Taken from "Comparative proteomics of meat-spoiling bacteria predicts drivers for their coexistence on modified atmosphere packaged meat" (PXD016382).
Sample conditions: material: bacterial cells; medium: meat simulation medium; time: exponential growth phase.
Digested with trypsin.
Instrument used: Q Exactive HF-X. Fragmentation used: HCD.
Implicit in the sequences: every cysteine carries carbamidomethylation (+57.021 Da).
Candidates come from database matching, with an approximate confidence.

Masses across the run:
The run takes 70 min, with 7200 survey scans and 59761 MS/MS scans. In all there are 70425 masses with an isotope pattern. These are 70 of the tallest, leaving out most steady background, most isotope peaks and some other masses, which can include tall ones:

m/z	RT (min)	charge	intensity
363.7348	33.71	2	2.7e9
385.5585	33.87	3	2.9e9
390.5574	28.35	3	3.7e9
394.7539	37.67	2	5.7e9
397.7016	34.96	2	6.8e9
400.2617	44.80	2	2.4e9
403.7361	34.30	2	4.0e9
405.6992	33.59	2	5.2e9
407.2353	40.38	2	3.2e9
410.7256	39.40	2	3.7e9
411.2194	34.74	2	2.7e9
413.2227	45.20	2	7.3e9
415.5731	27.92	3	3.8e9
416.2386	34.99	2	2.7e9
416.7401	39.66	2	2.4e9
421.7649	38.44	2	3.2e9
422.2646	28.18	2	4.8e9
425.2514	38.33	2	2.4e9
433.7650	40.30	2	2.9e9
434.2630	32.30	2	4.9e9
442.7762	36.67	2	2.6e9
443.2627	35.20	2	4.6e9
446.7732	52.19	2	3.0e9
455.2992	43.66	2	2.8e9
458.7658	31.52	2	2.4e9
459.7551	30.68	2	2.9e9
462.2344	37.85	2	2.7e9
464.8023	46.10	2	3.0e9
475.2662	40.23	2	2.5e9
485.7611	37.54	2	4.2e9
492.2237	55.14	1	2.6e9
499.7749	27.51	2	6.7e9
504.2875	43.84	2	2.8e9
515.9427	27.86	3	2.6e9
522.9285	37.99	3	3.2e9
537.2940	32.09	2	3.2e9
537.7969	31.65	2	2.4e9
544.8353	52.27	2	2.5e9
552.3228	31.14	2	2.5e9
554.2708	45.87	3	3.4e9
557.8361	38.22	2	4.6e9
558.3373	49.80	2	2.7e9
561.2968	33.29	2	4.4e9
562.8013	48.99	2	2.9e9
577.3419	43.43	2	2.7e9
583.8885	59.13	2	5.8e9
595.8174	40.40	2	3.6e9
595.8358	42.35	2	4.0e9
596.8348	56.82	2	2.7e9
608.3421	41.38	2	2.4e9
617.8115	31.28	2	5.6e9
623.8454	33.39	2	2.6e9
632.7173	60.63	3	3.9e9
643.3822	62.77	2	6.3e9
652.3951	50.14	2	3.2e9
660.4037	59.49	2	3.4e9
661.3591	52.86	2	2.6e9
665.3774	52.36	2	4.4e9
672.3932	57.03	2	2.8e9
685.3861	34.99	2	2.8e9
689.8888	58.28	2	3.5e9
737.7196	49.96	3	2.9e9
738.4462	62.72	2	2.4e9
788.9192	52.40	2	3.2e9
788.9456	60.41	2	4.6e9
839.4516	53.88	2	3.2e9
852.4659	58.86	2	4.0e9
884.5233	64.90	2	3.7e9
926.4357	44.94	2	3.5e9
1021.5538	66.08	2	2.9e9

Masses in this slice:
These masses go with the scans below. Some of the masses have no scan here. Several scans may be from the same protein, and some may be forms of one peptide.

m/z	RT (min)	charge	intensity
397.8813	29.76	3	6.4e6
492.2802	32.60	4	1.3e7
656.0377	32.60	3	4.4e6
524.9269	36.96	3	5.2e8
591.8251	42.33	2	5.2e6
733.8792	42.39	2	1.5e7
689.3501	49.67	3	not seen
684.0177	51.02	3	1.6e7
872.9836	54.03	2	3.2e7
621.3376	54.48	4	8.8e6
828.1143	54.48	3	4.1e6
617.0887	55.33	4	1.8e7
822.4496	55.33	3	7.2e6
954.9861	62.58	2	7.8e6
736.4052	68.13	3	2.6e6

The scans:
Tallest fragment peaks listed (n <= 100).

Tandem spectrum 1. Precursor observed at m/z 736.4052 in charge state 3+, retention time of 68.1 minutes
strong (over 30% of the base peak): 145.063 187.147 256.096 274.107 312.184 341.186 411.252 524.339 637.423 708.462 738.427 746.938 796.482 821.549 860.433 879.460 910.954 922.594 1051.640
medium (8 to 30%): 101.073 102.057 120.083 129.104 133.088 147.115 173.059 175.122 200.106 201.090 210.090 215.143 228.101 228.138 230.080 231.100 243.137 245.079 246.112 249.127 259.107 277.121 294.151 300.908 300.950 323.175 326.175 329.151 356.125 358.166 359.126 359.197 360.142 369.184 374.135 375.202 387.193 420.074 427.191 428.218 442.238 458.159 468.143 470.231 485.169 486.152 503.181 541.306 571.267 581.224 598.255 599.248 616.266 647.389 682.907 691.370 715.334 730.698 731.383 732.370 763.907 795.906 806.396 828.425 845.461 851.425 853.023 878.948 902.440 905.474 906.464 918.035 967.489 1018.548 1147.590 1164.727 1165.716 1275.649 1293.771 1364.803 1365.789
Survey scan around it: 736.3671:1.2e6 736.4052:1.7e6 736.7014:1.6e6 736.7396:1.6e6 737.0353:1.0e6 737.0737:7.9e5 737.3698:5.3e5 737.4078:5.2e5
Match: SGNDELVQAEIETIAILVHR [firm]
Assignments: y1 +R = 175.122 | y2 +H = 312.184 | y3 +V = 411.252 | y4 +L = 524.339 | y5 +I = 637.423 | y6 +A = 708.462 | y7 +I = 821.549 | y8 +T = 922.594 | y9 +E = 1051.640 | y10 +I = 1164.727 | y11 +E = 1293.771 | y11 2+ = 647.389 | y12 +A = 1364.803 | y12 2+ = 682.907 | y13 2+ +Q = 746.938 | y15 2+ +LV = 853.023 | b2 +SG = 145.063 | b3 +N = 259.107 | b4 +D = 374.135 | b5 +E = 503.181 | b6 +L = 616.266 | b7 +V = 715.334 | y13-NH3 2+ = 738.427 | b4-H2O = 356.125 | b5-H2O = 485.169 | b5-NH3 = 486.152 | b6-H2O = 598.255 | int. QAE = 329.151 | int. DEL = 358.166 | int. NDE = 359.126 | int. VQAE = 428.218 | int. QAEI = 442.238 | immonium Q = 101.073 | immonium E = 102.057

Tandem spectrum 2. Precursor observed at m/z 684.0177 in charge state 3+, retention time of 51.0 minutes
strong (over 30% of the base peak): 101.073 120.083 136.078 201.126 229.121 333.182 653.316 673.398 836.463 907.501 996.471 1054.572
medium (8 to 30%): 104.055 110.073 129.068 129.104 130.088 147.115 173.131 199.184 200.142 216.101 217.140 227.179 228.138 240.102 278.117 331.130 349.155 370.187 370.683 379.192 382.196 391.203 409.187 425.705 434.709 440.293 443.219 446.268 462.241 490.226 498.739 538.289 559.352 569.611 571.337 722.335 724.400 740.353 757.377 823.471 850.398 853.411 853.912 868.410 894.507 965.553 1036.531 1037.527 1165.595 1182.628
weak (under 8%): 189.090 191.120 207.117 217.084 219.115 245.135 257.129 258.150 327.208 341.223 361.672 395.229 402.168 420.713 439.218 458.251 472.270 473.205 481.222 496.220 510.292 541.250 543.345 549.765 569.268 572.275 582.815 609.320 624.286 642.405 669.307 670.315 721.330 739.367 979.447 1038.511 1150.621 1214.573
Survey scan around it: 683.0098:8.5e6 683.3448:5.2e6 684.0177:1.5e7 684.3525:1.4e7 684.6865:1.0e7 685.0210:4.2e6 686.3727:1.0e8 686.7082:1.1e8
Match: MIHGVDSQQFAYNLIGEK [firm]
Assignments: y1 +K = 147.115 | y3 +GE = 333.182 | y4 +I = 446.268 | y5 +L = 559.352 | y6 +N = 673.398 | y7 +Y = 836.463 | y8 +A = 907.501 | y9 +F = 1054.572 | y10 +Q = 1182.628 | b2 +MI = 245.135 | b3 +H = 382.196 | b4 +G = 439.218 | b5 +V = 538.289 | b6 +D = 653.316 | b7 +S = 740.353 | b7 2+ = 370.683 | b8 +Q = 868.410 | b8 2+ = 434.709 | b9 +Q = 996.471 | b9 2+ = 498.739 | b10 2+ +F = 572.275 | b11 +A = 1214.573 | y1-H2O = 129.104 | y1-NH3 = 130.088 | y2-H2O = 258.150 | y10-H2O 2+ = 582.815 | b7-H2O = 722.335 | b7-H2O 2+ = 361.672 | b8-H2O = 850.398 | b8-H2O 2+ = 425.705 | b9-NH3 = 979.447 | b9-NH3 2+ = 490.226 | a2 = 217.140 | a5 = 510.292 | int. FA-CO = 191.120 | int. LI-CO = 199.184 | int. NL-CO = 200.142 | int. SQ = 216.101 | int. FA = 219.115 | int. LI = 227.179 | int. NL = 228.138 | int. QQ = 257.129 | int. YN = 278.117 | int. NLI = 341.223 | int. AYN = 349.155 | int. YNL = 391.203 | int. HGVD = 409.187 | int. AYNL = 462.241 | immonium Q = 101.073 | immonium M = 104.055 | immonium H = 110.073 | immonium F = 120.083 | immonium Y = 136.078
Probable co-eluting peptide: DTGGAAAVESLTFK (2+, m/z 683.86): b2 = 217.084 | b4 = 331.130 | b5 = 402.168 | b6 = 473.205 | y6 = 724.400 | y7 = 823.471 | y8 = 894.507 | y12 = 1150.621

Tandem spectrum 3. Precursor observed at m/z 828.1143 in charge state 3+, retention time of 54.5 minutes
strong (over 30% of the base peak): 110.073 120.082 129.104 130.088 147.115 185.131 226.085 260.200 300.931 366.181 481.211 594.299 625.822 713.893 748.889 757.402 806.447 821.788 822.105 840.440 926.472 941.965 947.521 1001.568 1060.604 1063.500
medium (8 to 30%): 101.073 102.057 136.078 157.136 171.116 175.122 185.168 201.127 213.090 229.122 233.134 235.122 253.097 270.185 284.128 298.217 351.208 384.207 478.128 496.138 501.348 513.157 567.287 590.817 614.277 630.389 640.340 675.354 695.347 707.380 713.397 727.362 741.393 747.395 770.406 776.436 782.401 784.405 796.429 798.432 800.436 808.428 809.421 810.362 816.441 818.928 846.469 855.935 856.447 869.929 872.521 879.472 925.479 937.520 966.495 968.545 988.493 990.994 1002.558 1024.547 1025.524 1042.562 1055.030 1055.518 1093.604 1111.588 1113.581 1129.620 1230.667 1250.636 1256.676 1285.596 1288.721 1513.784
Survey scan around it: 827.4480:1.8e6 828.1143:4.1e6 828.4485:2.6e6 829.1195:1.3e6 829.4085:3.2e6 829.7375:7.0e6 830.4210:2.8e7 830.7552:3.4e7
Match: M(ox)IDHTLLKPDATQEEIEQLIK via the M+1 peak [good] or MIDH(ox)TLLKPDATQEEIEQLIK via the M+1 peak [speculative]
Assignments under the best match: y1 +K = 147.115 | y2 +I = 260.200 | y4 +QL = 501.348 | y5 +E = 630.389 | y7 +EI = 872.521 | y8 +E = 1001.568 | y9 +Q = 1129.620 | y10 +T = 1230.667 | y13 +PDA = 1513.784 | y13 2+ = 757.402 | b5 = 614.277 | b6 +L = 727.362 | b7 +L = 840.440 | b8 +K = 968.545 | b10 2+ +PD = 590.817 | b15 2+ = 869.929 | b16 2+ +I = 926.472 | b17 2+ +E = 990.994 | b18 2+ +Q = 1055.030 | y1-H2O = 129.104 | y1-NH3 = 130.088 | y13-NH3 2+ = 748.889 | b7-CH4SO = 776.436 | a2 = 233.134 | p-CH4SO 3+ = 806.447 | p-NH3 3+ = 822.105 | int. PDA = 284.128 | int. IDH = 366.181 | immonium Q = 101.073 | immonium E = 102.057 | immonium H = 110.073

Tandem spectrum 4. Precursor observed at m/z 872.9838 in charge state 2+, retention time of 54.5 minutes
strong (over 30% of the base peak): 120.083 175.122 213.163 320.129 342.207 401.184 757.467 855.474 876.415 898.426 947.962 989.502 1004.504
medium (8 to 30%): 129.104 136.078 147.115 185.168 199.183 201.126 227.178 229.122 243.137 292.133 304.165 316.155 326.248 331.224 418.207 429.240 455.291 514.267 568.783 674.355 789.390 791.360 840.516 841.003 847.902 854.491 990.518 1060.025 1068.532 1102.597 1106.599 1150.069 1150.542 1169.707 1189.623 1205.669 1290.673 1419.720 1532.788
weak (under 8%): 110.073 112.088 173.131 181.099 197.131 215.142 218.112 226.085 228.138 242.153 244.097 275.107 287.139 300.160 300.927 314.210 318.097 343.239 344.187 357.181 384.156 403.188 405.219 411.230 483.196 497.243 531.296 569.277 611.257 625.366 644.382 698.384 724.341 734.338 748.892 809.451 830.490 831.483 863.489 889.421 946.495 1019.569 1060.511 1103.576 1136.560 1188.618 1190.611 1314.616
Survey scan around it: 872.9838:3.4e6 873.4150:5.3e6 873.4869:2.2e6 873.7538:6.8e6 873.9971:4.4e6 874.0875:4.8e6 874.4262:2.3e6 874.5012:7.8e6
Match: VILETSLLSDEQIER [firm]
Assignments: y1 +R = 175.122 | y2 +E = 304.165 | y5 +EQI = 674.355 | y6 +D = 789.390 | y7 +S = 876.415 | y8 +L = 989.502 | y9 +L = 1102.597 | y10 +S = 1189.623 | y11 +T = 1290.673 | y12 +E = 1419.720 | y13 +L = 1532.788 | b2 +VI = 213.163 | b3 +L = 326.248 | b4 +E = 455.291 | y2-NH3 = 287.139 | b6-H2O = 625.366 | a2 = 185.168 | int. SLL = 314.210 | int. LSD = 316.155 | int. LET = 344.187 | int. LLSD = 429.240 | immonium R-NH3 = 112.088

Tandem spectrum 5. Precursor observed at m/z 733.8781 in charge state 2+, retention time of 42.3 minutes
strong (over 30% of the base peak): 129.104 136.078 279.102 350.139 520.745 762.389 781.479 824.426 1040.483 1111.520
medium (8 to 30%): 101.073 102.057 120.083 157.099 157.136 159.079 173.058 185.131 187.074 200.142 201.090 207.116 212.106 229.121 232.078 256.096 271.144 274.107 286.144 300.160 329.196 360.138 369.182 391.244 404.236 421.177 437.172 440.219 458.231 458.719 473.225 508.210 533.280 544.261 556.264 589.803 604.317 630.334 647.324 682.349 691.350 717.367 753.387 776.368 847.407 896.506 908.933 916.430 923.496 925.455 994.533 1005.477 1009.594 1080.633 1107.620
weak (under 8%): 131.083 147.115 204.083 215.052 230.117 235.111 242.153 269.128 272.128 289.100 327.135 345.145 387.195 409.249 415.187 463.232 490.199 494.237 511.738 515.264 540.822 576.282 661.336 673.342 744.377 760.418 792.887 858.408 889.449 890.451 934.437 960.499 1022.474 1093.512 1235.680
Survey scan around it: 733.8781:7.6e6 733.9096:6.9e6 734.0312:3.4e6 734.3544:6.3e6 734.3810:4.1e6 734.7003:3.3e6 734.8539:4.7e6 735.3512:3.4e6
Match: ACQLAVAAGTDYVK [firm]
Assignments: y1 +K = 147.115 | y3 +YV = 409.249 | y6 +GTD = 682.349 | y7 +A = 753.387 | y8 +A = 824.426 | y9 +V = 923.496 | y10 +A = 994.533 | y11 +L = 1107.620 | y12 +Q = 1235.680 | b2 +AC = 232.078 | b3 +Q = 360.138 | b4 +L = 473.225 | b5 +A = 544.261 | y1-H2O = 129.104 | a2 = 204.083 | int. AGT-H2O = 212.106 | int. AGT = 230.117 | int. AVA = 242.153 | int. GTD-H2O = 256.096 | int. GTD = 274.107 | int. AGTD = 345.145 | int. GTDY = 437.172 | immonium Q = 101.073 | immonium Y = 136.078

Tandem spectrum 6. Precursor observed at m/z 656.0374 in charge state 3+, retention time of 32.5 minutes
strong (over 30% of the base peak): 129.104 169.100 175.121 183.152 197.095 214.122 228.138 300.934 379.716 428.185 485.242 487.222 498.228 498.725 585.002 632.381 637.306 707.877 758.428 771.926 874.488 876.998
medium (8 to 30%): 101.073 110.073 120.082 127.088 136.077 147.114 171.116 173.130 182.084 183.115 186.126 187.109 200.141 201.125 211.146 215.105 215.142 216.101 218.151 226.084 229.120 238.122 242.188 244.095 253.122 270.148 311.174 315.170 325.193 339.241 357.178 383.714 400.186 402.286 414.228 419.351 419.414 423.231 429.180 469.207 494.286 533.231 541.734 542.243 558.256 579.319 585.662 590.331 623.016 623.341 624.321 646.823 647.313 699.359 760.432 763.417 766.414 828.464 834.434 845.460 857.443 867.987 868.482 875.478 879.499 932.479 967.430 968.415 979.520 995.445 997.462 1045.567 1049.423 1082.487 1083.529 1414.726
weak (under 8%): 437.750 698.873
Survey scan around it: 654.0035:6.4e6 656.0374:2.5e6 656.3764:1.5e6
Match: VNPIKPSNELNQTEVKR [firm]
Assignments: y1 +R = 175.121 | y3 +VK = 402.286 | y5 +TE = 632.381 | y6 +Q = 760.432 | y7 +N = 874.488 | y7 2+ = 437.750 | y8 2+ +L = 494.286 | y12 = 1414.726 | y12 2+ = 707.877 | y13 2+ +K = 771.926 | y14 2+ +I = 828.464 | y15 2+ +P = 876.998 | y15 3+ = 585.002 | y16 3+ +N = 623.016 | b2 +VN = 214.122 | b3 +P = 311.174 | b9 = 979.520 | y7-NH3 = 857.443 | y12-H2O 2+ = 698.873 | y12-NH3 2+ = 699.359 | y13-NH3 2+ = 763.417 | y15-H2O 2+ = 867.987 | y15-NH3 2+ = 868.482 | b2-NH3 = 197.095 | a2 = 186.126 | int. NPI = 325.193 | int. PIK = 339.241 | int. NEL = 357.178 | int. PSNE = 428.185 | int. ELNQ = 485.242 | immonium Q = 101.073

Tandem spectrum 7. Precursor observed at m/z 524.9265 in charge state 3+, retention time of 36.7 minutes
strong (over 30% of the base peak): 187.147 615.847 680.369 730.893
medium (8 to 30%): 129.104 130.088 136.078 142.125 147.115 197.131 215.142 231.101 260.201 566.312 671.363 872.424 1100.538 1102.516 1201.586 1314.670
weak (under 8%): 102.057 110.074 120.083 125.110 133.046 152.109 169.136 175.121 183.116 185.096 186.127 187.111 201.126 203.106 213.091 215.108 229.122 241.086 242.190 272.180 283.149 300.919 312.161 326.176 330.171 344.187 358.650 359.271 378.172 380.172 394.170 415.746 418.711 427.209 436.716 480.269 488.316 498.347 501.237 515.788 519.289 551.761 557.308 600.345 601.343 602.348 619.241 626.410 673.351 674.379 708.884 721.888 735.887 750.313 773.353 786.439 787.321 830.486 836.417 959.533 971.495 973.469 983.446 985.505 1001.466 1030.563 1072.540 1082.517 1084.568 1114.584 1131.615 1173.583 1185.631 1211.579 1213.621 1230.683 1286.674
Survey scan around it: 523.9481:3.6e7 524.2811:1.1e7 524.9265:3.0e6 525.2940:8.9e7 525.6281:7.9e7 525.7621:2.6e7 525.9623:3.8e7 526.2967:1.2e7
Match: GTHYCPACQPLLR [good]
Assignments: y1 +R = 175.121 | y4 +PLL = 498.347 | y5 +Q = 626.410 | y6 +C = 786.439 | b5 = 619.241 | b6 2+ +P = 358.650 | b7 +A = 787.321 | b7 2+ = 394.170 | immonium H = 110.074 | immonium C(cam) = 133.046 | immonium Y = 136.078
Probable co-eluting peptide: DVYFVHDR (2+, m/z 525.76): b2 = 215.108 | b3 = 378.172 | y3 = 427.209 | y5 = 673.351 | y6 = 836.417

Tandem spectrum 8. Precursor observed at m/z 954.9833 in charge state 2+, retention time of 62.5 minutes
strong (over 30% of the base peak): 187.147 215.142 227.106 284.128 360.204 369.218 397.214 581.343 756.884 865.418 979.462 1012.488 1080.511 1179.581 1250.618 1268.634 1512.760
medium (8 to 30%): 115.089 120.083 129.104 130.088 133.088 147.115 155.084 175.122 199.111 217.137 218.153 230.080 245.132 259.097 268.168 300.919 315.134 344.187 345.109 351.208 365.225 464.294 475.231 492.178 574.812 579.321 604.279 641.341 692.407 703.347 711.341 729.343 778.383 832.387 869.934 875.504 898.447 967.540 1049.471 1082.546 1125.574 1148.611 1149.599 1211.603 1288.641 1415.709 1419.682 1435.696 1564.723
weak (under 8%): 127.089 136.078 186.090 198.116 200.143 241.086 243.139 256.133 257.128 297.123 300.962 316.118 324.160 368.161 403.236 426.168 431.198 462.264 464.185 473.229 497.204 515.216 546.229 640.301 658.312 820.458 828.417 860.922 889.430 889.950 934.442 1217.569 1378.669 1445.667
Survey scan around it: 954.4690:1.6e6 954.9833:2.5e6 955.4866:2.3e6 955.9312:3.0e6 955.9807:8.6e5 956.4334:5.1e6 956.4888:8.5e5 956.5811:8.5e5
Match: LGPEPFGEDFQLDVFAK [firm]
Assignments: y1 +K = 147.115 | y2 +A = 218.153 | y3 +F = 365.225 | y4 +V = 464.294 | y5 +D = 579.321 | y6 +L = 692.407 | y8 +FQ = 967.540 | y10 +ED = 1211.603 | y11 +G = 1268.634 | y12 +F = 1415.709 | y13 +P = 1512.760 | y13 2+ = 756.884 | y15 2+ +PE = 869.934 | y16 2+ +G = 898.447 | b3 +LGP = 268.168 | b4 +E = 397.214 | b6 +PF = 641.341 | b11 = 1217.569 | b13 +LD = 1445.667 | y1-H2O = 129.104 | y1-NH3 = 130.088 | y2-H2O = 200.143 | y11-H2O = 1250.618 | y15-H2O 2+ = 860.922 | y16-H2O 2+ = 889.430 | a4 = 369.218 | int. GPE = 284.128 | int. PEP = 324.160 | int. EPFG = 431.198 | int. PFGED = 546.229 | immonium F = 120.083
Probable co-eluting peptide: TLEEGQAVTFEVEDGQR (2+, m/z 954.47): y1 = 175.122 | b2 = 215.142 | b3 = 344.187 | y3 = 360.204 | b4 = 473.229 | y4 = 475.231 | y5 = 604.279 | b6 = 658.312 | y6 = 703.347 | b8 = 828.417 | y7 = 832.387 | y8 = 979.462 | y9 = 1080.511 | y10 = 1179.581 | y13 = 1435.696

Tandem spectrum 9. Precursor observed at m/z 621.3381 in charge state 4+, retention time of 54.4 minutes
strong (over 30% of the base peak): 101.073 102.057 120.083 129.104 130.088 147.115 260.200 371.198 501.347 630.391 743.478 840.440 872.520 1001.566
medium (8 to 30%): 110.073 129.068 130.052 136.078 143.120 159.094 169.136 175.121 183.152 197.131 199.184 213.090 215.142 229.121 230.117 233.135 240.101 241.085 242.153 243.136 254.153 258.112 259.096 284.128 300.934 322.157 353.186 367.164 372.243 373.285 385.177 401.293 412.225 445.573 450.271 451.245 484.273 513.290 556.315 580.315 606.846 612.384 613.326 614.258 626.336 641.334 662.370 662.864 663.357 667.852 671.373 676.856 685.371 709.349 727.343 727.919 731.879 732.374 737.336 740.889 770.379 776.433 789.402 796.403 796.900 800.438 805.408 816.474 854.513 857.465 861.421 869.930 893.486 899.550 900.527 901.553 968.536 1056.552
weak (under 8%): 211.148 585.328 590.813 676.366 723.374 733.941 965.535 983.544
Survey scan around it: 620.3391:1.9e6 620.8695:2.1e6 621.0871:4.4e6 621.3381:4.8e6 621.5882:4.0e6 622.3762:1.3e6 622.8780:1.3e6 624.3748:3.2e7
Match: M(ox)IDHTLLKPDATQEEIEQLIK via the M+1 peak [good] or MIDH(ox)TLLKPDATQEEIEQLIK via the M+1 peak [speculative]
Assignments under the best match: y1 +K = 147.115 | y2 +I = 260.200 | y3 +L = 373.285 | y4 +Q = 501.347 | y5 +E = 630.391 | y6 +I = 743.478 | y6 2+ = 372.243 | y7 +E = 872.520 | y8 +E = 1001.566 | b7 = 840.440 | b8 +K = 968.536 | b10 2+ +PD = 590.813 | b11 2+ +A = 626.336 | b12 2+ +T = 676.856 | b13 2+ +Q = 740.889 | b14 2+ +E = 805.408 | b15 2+ +E = 869.930 | y1-H2O = 129.104 | y1-NH3 = 130.088 | y5-H2O = 612.384 | y7-H2O = 854.513 | y9-H2O 2+ = 556.315 | b2-CH4SO = 197.131 | b6-CH4SO = 663.357 | b6-H2O = 709.349 | b12-H2O 2+ = 667.852 | b13-H2O 2+ = 731.879 | b13-NH3 2+ = 732.374 | b14-H2O 2+ = 796.403 | b14-NH3 2+ = 796.900 | b15-NH3 2+ = 861.421 | a2 = 233.135 | int. PD = 213.090 | int. TL = 215.142 | int. ID = 229.121 | int. TQ = 230.117 | int. QE-H2O = 240.101 | int. EE-H2O = 241.085 | int. QL = 242.153 | int. EI = 243.136 | int. QE = 258.112 | int. EE = 259.096 | int. PDA = 284.128 | int. IEQ-H2O = 353.186 | int. IEQ = 371.198 | int. PDAT = 385.177 | int. KPDA = 412.225 | immonium Q = 101.073 | immonium E = 102.057 | immonium H = 110.073

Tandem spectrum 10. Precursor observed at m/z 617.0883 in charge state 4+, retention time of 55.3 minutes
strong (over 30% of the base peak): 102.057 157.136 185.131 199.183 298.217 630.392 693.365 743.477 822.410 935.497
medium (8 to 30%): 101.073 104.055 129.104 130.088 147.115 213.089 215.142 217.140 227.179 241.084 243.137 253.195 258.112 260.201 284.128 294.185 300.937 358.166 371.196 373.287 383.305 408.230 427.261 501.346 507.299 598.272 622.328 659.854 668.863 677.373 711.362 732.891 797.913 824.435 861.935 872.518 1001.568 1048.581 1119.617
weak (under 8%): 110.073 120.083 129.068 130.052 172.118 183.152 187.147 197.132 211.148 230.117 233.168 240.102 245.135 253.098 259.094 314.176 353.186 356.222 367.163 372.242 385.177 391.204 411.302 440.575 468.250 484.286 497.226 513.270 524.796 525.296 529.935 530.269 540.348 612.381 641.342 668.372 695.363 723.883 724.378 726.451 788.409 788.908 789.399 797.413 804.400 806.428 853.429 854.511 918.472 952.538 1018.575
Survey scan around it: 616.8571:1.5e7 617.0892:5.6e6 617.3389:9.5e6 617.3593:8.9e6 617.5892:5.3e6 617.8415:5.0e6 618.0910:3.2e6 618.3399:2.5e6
Match: MIDHTLLKPDATQEEIEQLIK [firm]
Assignments: y1 +K = 147.115 | y2 +I = 260.201 | y3 +L = 373.287 | y3 2+ = 187.147 | y4 +Q = 501.346 | y5 +E = 630.392 | y6 +I = 743.477 | y6 2+ = 372.242 | y7 +E = 872.518 | y8 +E = 1001.568 | b2 +MI = 245.135 | b4 +DH = 497.226 | b5 +T = 598.272 | b6 +L = 711.362 | b7 +L = 824.435 | b8 +K = 952.538 | b9 2+ +P = 525.296 | b12 2+ +DAT = 668.863 | b13 2+ +Q = 732.891 | b14 2+ +E = 797.413 | b15 2+ +E = 861.935 | b16 2+ +I = 918.472 | y1-H2O = 129.104 | y1-NH3 = 130.088 | y5-H2O = 612.381 | y6-NH3 = 726.451 | y7-H2O = 854.511 | b7-H2O = 806.428 | b12-H2O 2+ = 659.854 | b13-H2O 2+ = 723.883 | b13-NH3 2+ = 724.378 | b14-H2O 2+ = 788.409 | b14-NH3 2+ = 788.908 | b15-NH3 2+ = 853.429 | a2 = 217.140 | int. PDA = 284.128 | int. IEQ-H2O = 353.186 | int. IEQ = 371.196 | int. PDAT = 385.177 | int. IEQL = 484.286 | immonium Q = 101.073 | immonium E = 102.057 | immonium M = 104.055 | immonium H = 110.073 | b14 2+ 13C = 797.913
Probable co-eluting peptide: LALLEADVNFK (2+, m/z 616.86): b2 = 185.131 | y2 = 294.185 | b3 = 298.217 | y3 = 408.230 | b4 = 411.302 | y4 = 507.299 | b5 = 540.348 | y5 = 622.328 | y6 = 693.365 | y7 = 822.410 | y8 = 935.497 | y9 = 1048.581 | y10 = 1119.617

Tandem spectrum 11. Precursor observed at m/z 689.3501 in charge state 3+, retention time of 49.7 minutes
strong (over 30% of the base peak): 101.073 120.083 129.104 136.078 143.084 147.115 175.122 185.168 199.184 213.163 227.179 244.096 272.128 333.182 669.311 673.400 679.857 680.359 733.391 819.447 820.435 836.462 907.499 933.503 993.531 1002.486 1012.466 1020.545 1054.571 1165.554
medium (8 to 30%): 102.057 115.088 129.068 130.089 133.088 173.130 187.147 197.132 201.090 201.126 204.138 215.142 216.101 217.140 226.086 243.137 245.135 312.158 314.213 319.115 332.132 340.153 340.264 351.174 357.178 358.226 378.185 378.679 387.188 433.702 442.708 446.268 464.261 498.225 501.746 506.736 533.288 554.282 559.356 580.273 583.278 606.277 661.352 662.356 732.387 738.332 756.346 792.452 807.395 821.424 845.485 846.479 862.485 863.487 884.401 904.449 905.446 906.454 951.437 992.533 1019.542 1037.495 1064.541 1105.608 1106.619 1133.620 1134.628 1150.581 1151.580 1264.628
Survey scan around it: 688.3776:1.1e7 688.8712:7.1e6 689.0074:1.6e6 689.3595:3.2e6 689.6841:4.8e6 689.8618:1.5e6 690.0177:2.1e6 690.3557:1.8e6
Relative to scan 2, this peptide measures about 16.00 Da heavier. Shared peaks include scan 2's y1, y3, y4, y5, y6, y7, y8 and y9. Shifted by that mass, divided by the ion's charge: scan 2's b5 to 554.282, b6 to 669.311, b7 to 756.346, b7 2+ to 378.679, b8 to 884.401.
Match: M(ox)IHGVDSQQFAYNLIGEK [firm]
Assignments: y1 +K = 147.115 | y3 +GE = 333.182 | y4 +I = 446.268 | y5 +L = 559.356 | y6 +N = 673.400 | y7 +Y = 836.462 | y8 +A = 907.499 | y9 +F = 1054.571 | b5 = 554.282 | b6 +D = 669.311 | b7 +S = 756.346 | b7 2+ = 378.679 | b8 +Q = 884.401 | b8 2+ = 442.708 | b9 +Q = 1012.466 | b9 2+ = 506.736 | b10 2+ +F = 580.273 | y1-H2O = 129.104 | y1-NH3 = 130.089 | b2-CH4SO = 197.132 | b7-H2O = 738.332 | b8-H2O 2+ = 433.702 | b9-NH3 2+ = 498.225 | immonium Q = 101.073 | immonium E = 102.057 | immonium F = 120.083 | immonium Y = 136.078
Probable co-eluting peptide: AAEIEADVILM(ox)GK (2+, m/z 688.37): b2 = 143.084 | y2 = 204.138 | b3 = 272.128 | y3 = 351.174 | y4 = 464.261 | y8 = 862.485

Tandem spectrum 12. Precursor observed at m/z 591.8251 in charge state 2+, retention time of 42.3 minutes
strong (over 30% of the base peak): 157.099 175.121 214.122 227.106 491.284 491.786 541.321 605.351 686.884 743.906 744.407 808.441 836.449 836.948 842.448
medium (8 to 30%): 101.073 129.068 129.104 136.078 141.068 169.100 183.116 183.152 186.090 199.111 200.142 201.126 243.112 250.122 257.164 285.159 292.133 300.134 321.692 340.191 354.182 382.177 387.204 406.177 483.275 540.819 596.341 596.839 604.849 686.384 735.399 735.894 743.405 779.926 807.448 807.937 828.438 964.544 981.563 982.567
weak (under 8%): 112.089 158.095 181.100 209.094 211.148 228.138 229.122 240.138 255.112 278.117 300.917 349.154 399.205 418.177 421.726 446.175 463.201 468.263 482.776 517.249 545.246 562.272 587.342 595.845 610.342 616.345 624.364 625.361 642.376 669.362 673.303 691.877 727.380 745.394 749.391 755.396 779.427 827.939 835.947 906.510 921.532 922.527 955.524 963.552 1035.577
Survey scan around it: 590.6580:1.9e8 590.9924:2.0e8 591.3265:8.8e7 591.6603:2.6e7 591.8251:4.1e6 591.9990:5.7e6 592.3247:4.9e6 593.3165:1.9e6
Match: PELPEVENVR via the M+1 peak [fair]
Assignments: y1 +R = 175.121 | y5 = 616.345 | y6 +E = 745.394 | y7 +P = 842.448 | y7 2+ = 421.726 | b2 +PE = 227.106 | b3 +L = 340.191 | y1-NH3 = 158.095 | y2-NH3 = 257.164 | y6-H2O = 727.380 | b2-H2O = 209.094 | a2 = 199.111 | immonium R-NH3 = 112.089

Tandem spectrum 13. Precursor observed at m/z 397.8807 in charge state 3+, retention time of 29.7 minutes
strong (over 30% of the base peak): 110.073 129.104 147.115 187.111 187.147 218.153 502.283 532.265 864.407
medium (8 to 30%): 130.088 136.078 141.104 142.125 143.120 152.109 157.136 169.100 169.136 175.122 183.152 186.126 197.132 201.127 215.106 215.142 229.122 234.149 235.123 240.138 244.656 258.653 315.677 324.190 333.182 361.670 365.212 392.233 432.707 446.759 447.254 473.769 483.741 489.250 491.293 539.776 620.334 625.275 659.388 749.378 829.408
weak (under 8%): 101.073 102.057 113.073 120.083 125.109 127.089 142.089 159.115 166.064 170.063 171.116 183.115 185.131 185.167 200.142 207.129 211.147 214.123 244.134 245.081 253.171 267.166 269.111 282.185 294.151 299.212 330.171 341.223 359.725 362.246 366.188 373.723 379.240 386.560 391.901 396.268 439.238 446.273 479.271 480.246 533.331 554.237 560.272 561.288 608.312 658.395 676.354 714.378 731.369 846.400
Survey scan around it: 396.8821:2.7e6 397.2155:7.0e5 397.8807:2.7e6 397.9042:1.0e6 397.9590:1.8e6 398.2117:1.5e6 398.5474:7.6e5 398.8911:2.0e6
Match: LTLDEEEKSK [firm]
Assignments: y1 +K = 147.115 | y2 +S = 234.149 | y3 +K = 362.246 | y4 +E = 491.293 | y5 +E = 620.334 | y6 +E = 749.378 | y7 +D = 864.407 | y7 2+ = 432.707 | y8 2+ +L = 489.250 | y9 2+ +T = 539.776 | b2 +LT = 215.142 | y1-H2O = 129.104 | y1-NH3 = 130.088 | y6-H2O = 731.369 | y6-H2O 2+ = 366.188 | y7-H2O = 846.400 | y8-H2O 2+ = 480.246 | b2-H2O = 197.132 | a2 = 187.147 | int. TLD = 330.171 | immonium E = 102.057
Probable co-eluting peptide: KGIPHNVLNAK (3+, m/z 397.58): b2 = 186.126 | y2 = 218.153 | b3 = 299.212 | b4 = 396.268 | b5 = 533.331 | y6 = 658.395

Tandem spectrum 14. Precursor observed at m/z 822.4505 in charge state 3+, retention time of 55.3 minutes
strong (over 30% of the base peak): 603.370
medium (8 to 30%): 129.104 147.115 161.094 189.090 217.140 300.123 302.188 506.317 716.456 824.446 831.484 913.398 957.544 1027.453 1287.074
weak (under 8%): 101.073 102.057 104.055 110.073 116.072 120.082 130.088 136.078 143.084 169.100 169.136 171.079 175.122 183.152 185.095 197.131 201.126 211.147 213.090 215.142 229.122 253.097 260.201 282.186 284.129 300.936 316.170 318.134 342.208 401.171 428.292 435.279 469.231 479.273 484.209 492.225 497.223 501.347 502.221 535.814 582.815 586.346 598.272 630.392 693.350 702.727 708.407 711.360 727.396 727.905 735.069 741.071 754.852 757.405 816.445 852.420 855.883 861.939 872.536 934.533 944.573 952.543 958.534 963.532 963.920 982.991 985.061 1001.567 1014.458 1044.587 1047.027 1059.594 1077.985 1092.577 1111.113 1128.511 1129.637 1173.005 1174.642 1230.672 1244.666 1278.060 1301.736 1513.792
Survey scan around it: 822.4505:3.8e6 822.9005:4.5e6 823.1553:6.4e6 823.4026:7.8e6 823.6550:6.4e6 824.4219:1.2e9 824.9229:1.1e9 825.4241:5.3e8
Same neutral mass as scan 10, at another charge and at about the same time. Shared peaks include that scan's b7, b8, b15 2+, y1, y2, y4, y5 and y8.
Match: MIDHTLLKPDATQEEIEQLIK [firm]
Assignments: y1 +K = 147.115 | y2 +I = 260.201 | y4 +QL = 501.347 | y5 +E = 630.392 | y8 +EEI = 1001.567 | y9 +Q = 1129.637 | y10 +T = 1230.672 | y13 +PDA = 1513.792 | y13 2+ = 757.405 | y16 2+ +LLK = 934.533 | y17 2+ +T = 985.061 | y18 3+ +H = 702.727 | y19 2+ +D = 1111.113 | y19 3+ = 741.071 | b4 = 497.223 | b5 +T = 598.272 | b6 +L = 711.360 | b7 +L = 824.446 | b8 +K = 952.543 | b10 2+ +PD = 582.815 | b15 2+ = 861.939 | b17 2+ +IE = 982.991 | b18 2+ +Q = 1047.027 | y1-H2O = 129.104 | y1-NH3 = 130.088 | y18-H2O 2+ = 1044.587 | b6-H2O = 693.350 | a2 = 217.140 | a4 = 469.231 | p-H2O 3+ = 816.445 | int. PDA = 284.129 | immonium Q = 101.073 | immonium E = 102.057 | immonium M = 104.055 | immonium H = 110.073

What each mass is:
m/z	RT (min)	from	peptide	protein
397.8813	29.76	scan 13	LTLDEEEKSK	mutM
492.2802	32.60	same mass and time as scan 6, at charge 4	VNPIKPSNELNQTEVKR	mutM
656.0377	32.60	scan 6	VNPIKPSNELNQTEVKR	mutM
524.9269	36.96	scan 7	GTHYCPACQPLLR	mutM
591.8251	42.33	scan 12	PELPEVENVR via the M+1 peak (uncertain)	mutM, if the peptide is right
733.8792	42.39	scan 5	ACQLAVAAGTDYVK	deoC
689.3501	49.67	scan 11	M(ox)IHGVDSQQFAYNLIGEK	mutM
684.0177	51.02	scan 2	MIHGVDSQQFAYNLIGEK	mutM
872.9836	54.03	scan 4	VILETSLLSDEQIER	deoC
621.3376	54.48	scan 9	M(ox)IDHTLLKPDATQEEIEQLIK via the M+1 peak (site uncertain)	deoC
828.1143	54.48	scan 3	M(ox)IDHTLLKPDATQEEIEQLIK via the M+1 peak (site uncertain)	deoC
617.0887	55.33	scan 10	MIDHTLLKPDATQEEIEQLIK	deoC
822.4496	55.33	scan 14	MIDHTLLKPDATQEEIEQLIK	deoC
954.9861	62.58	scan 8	LGPEPFGEDFQLDVFAK	mutM
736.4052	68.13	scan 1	SGNDELVQAEIETIAILVHR	deoC

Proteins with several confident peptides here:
- Scans 1, 3, 4, 5, 9, 10 and 14: 4 peptides of Deoxyribose-phosphate aldolase (deoC, A0A1D2KKX9). These scans cover residues 6-26, 99-118 and 125-153 of its 214 residues.
- Scans 2, 6, 7, 8, 11 and 13: 5 peptides of Formamidopyrimidine-DNA glycosylase (mutM, A0A1D2JZZ8). These scans cover residues 33-50, 82-91, 133-149, 185-201 and 264-276 of its 277 residues. Scan 12 may belong here too.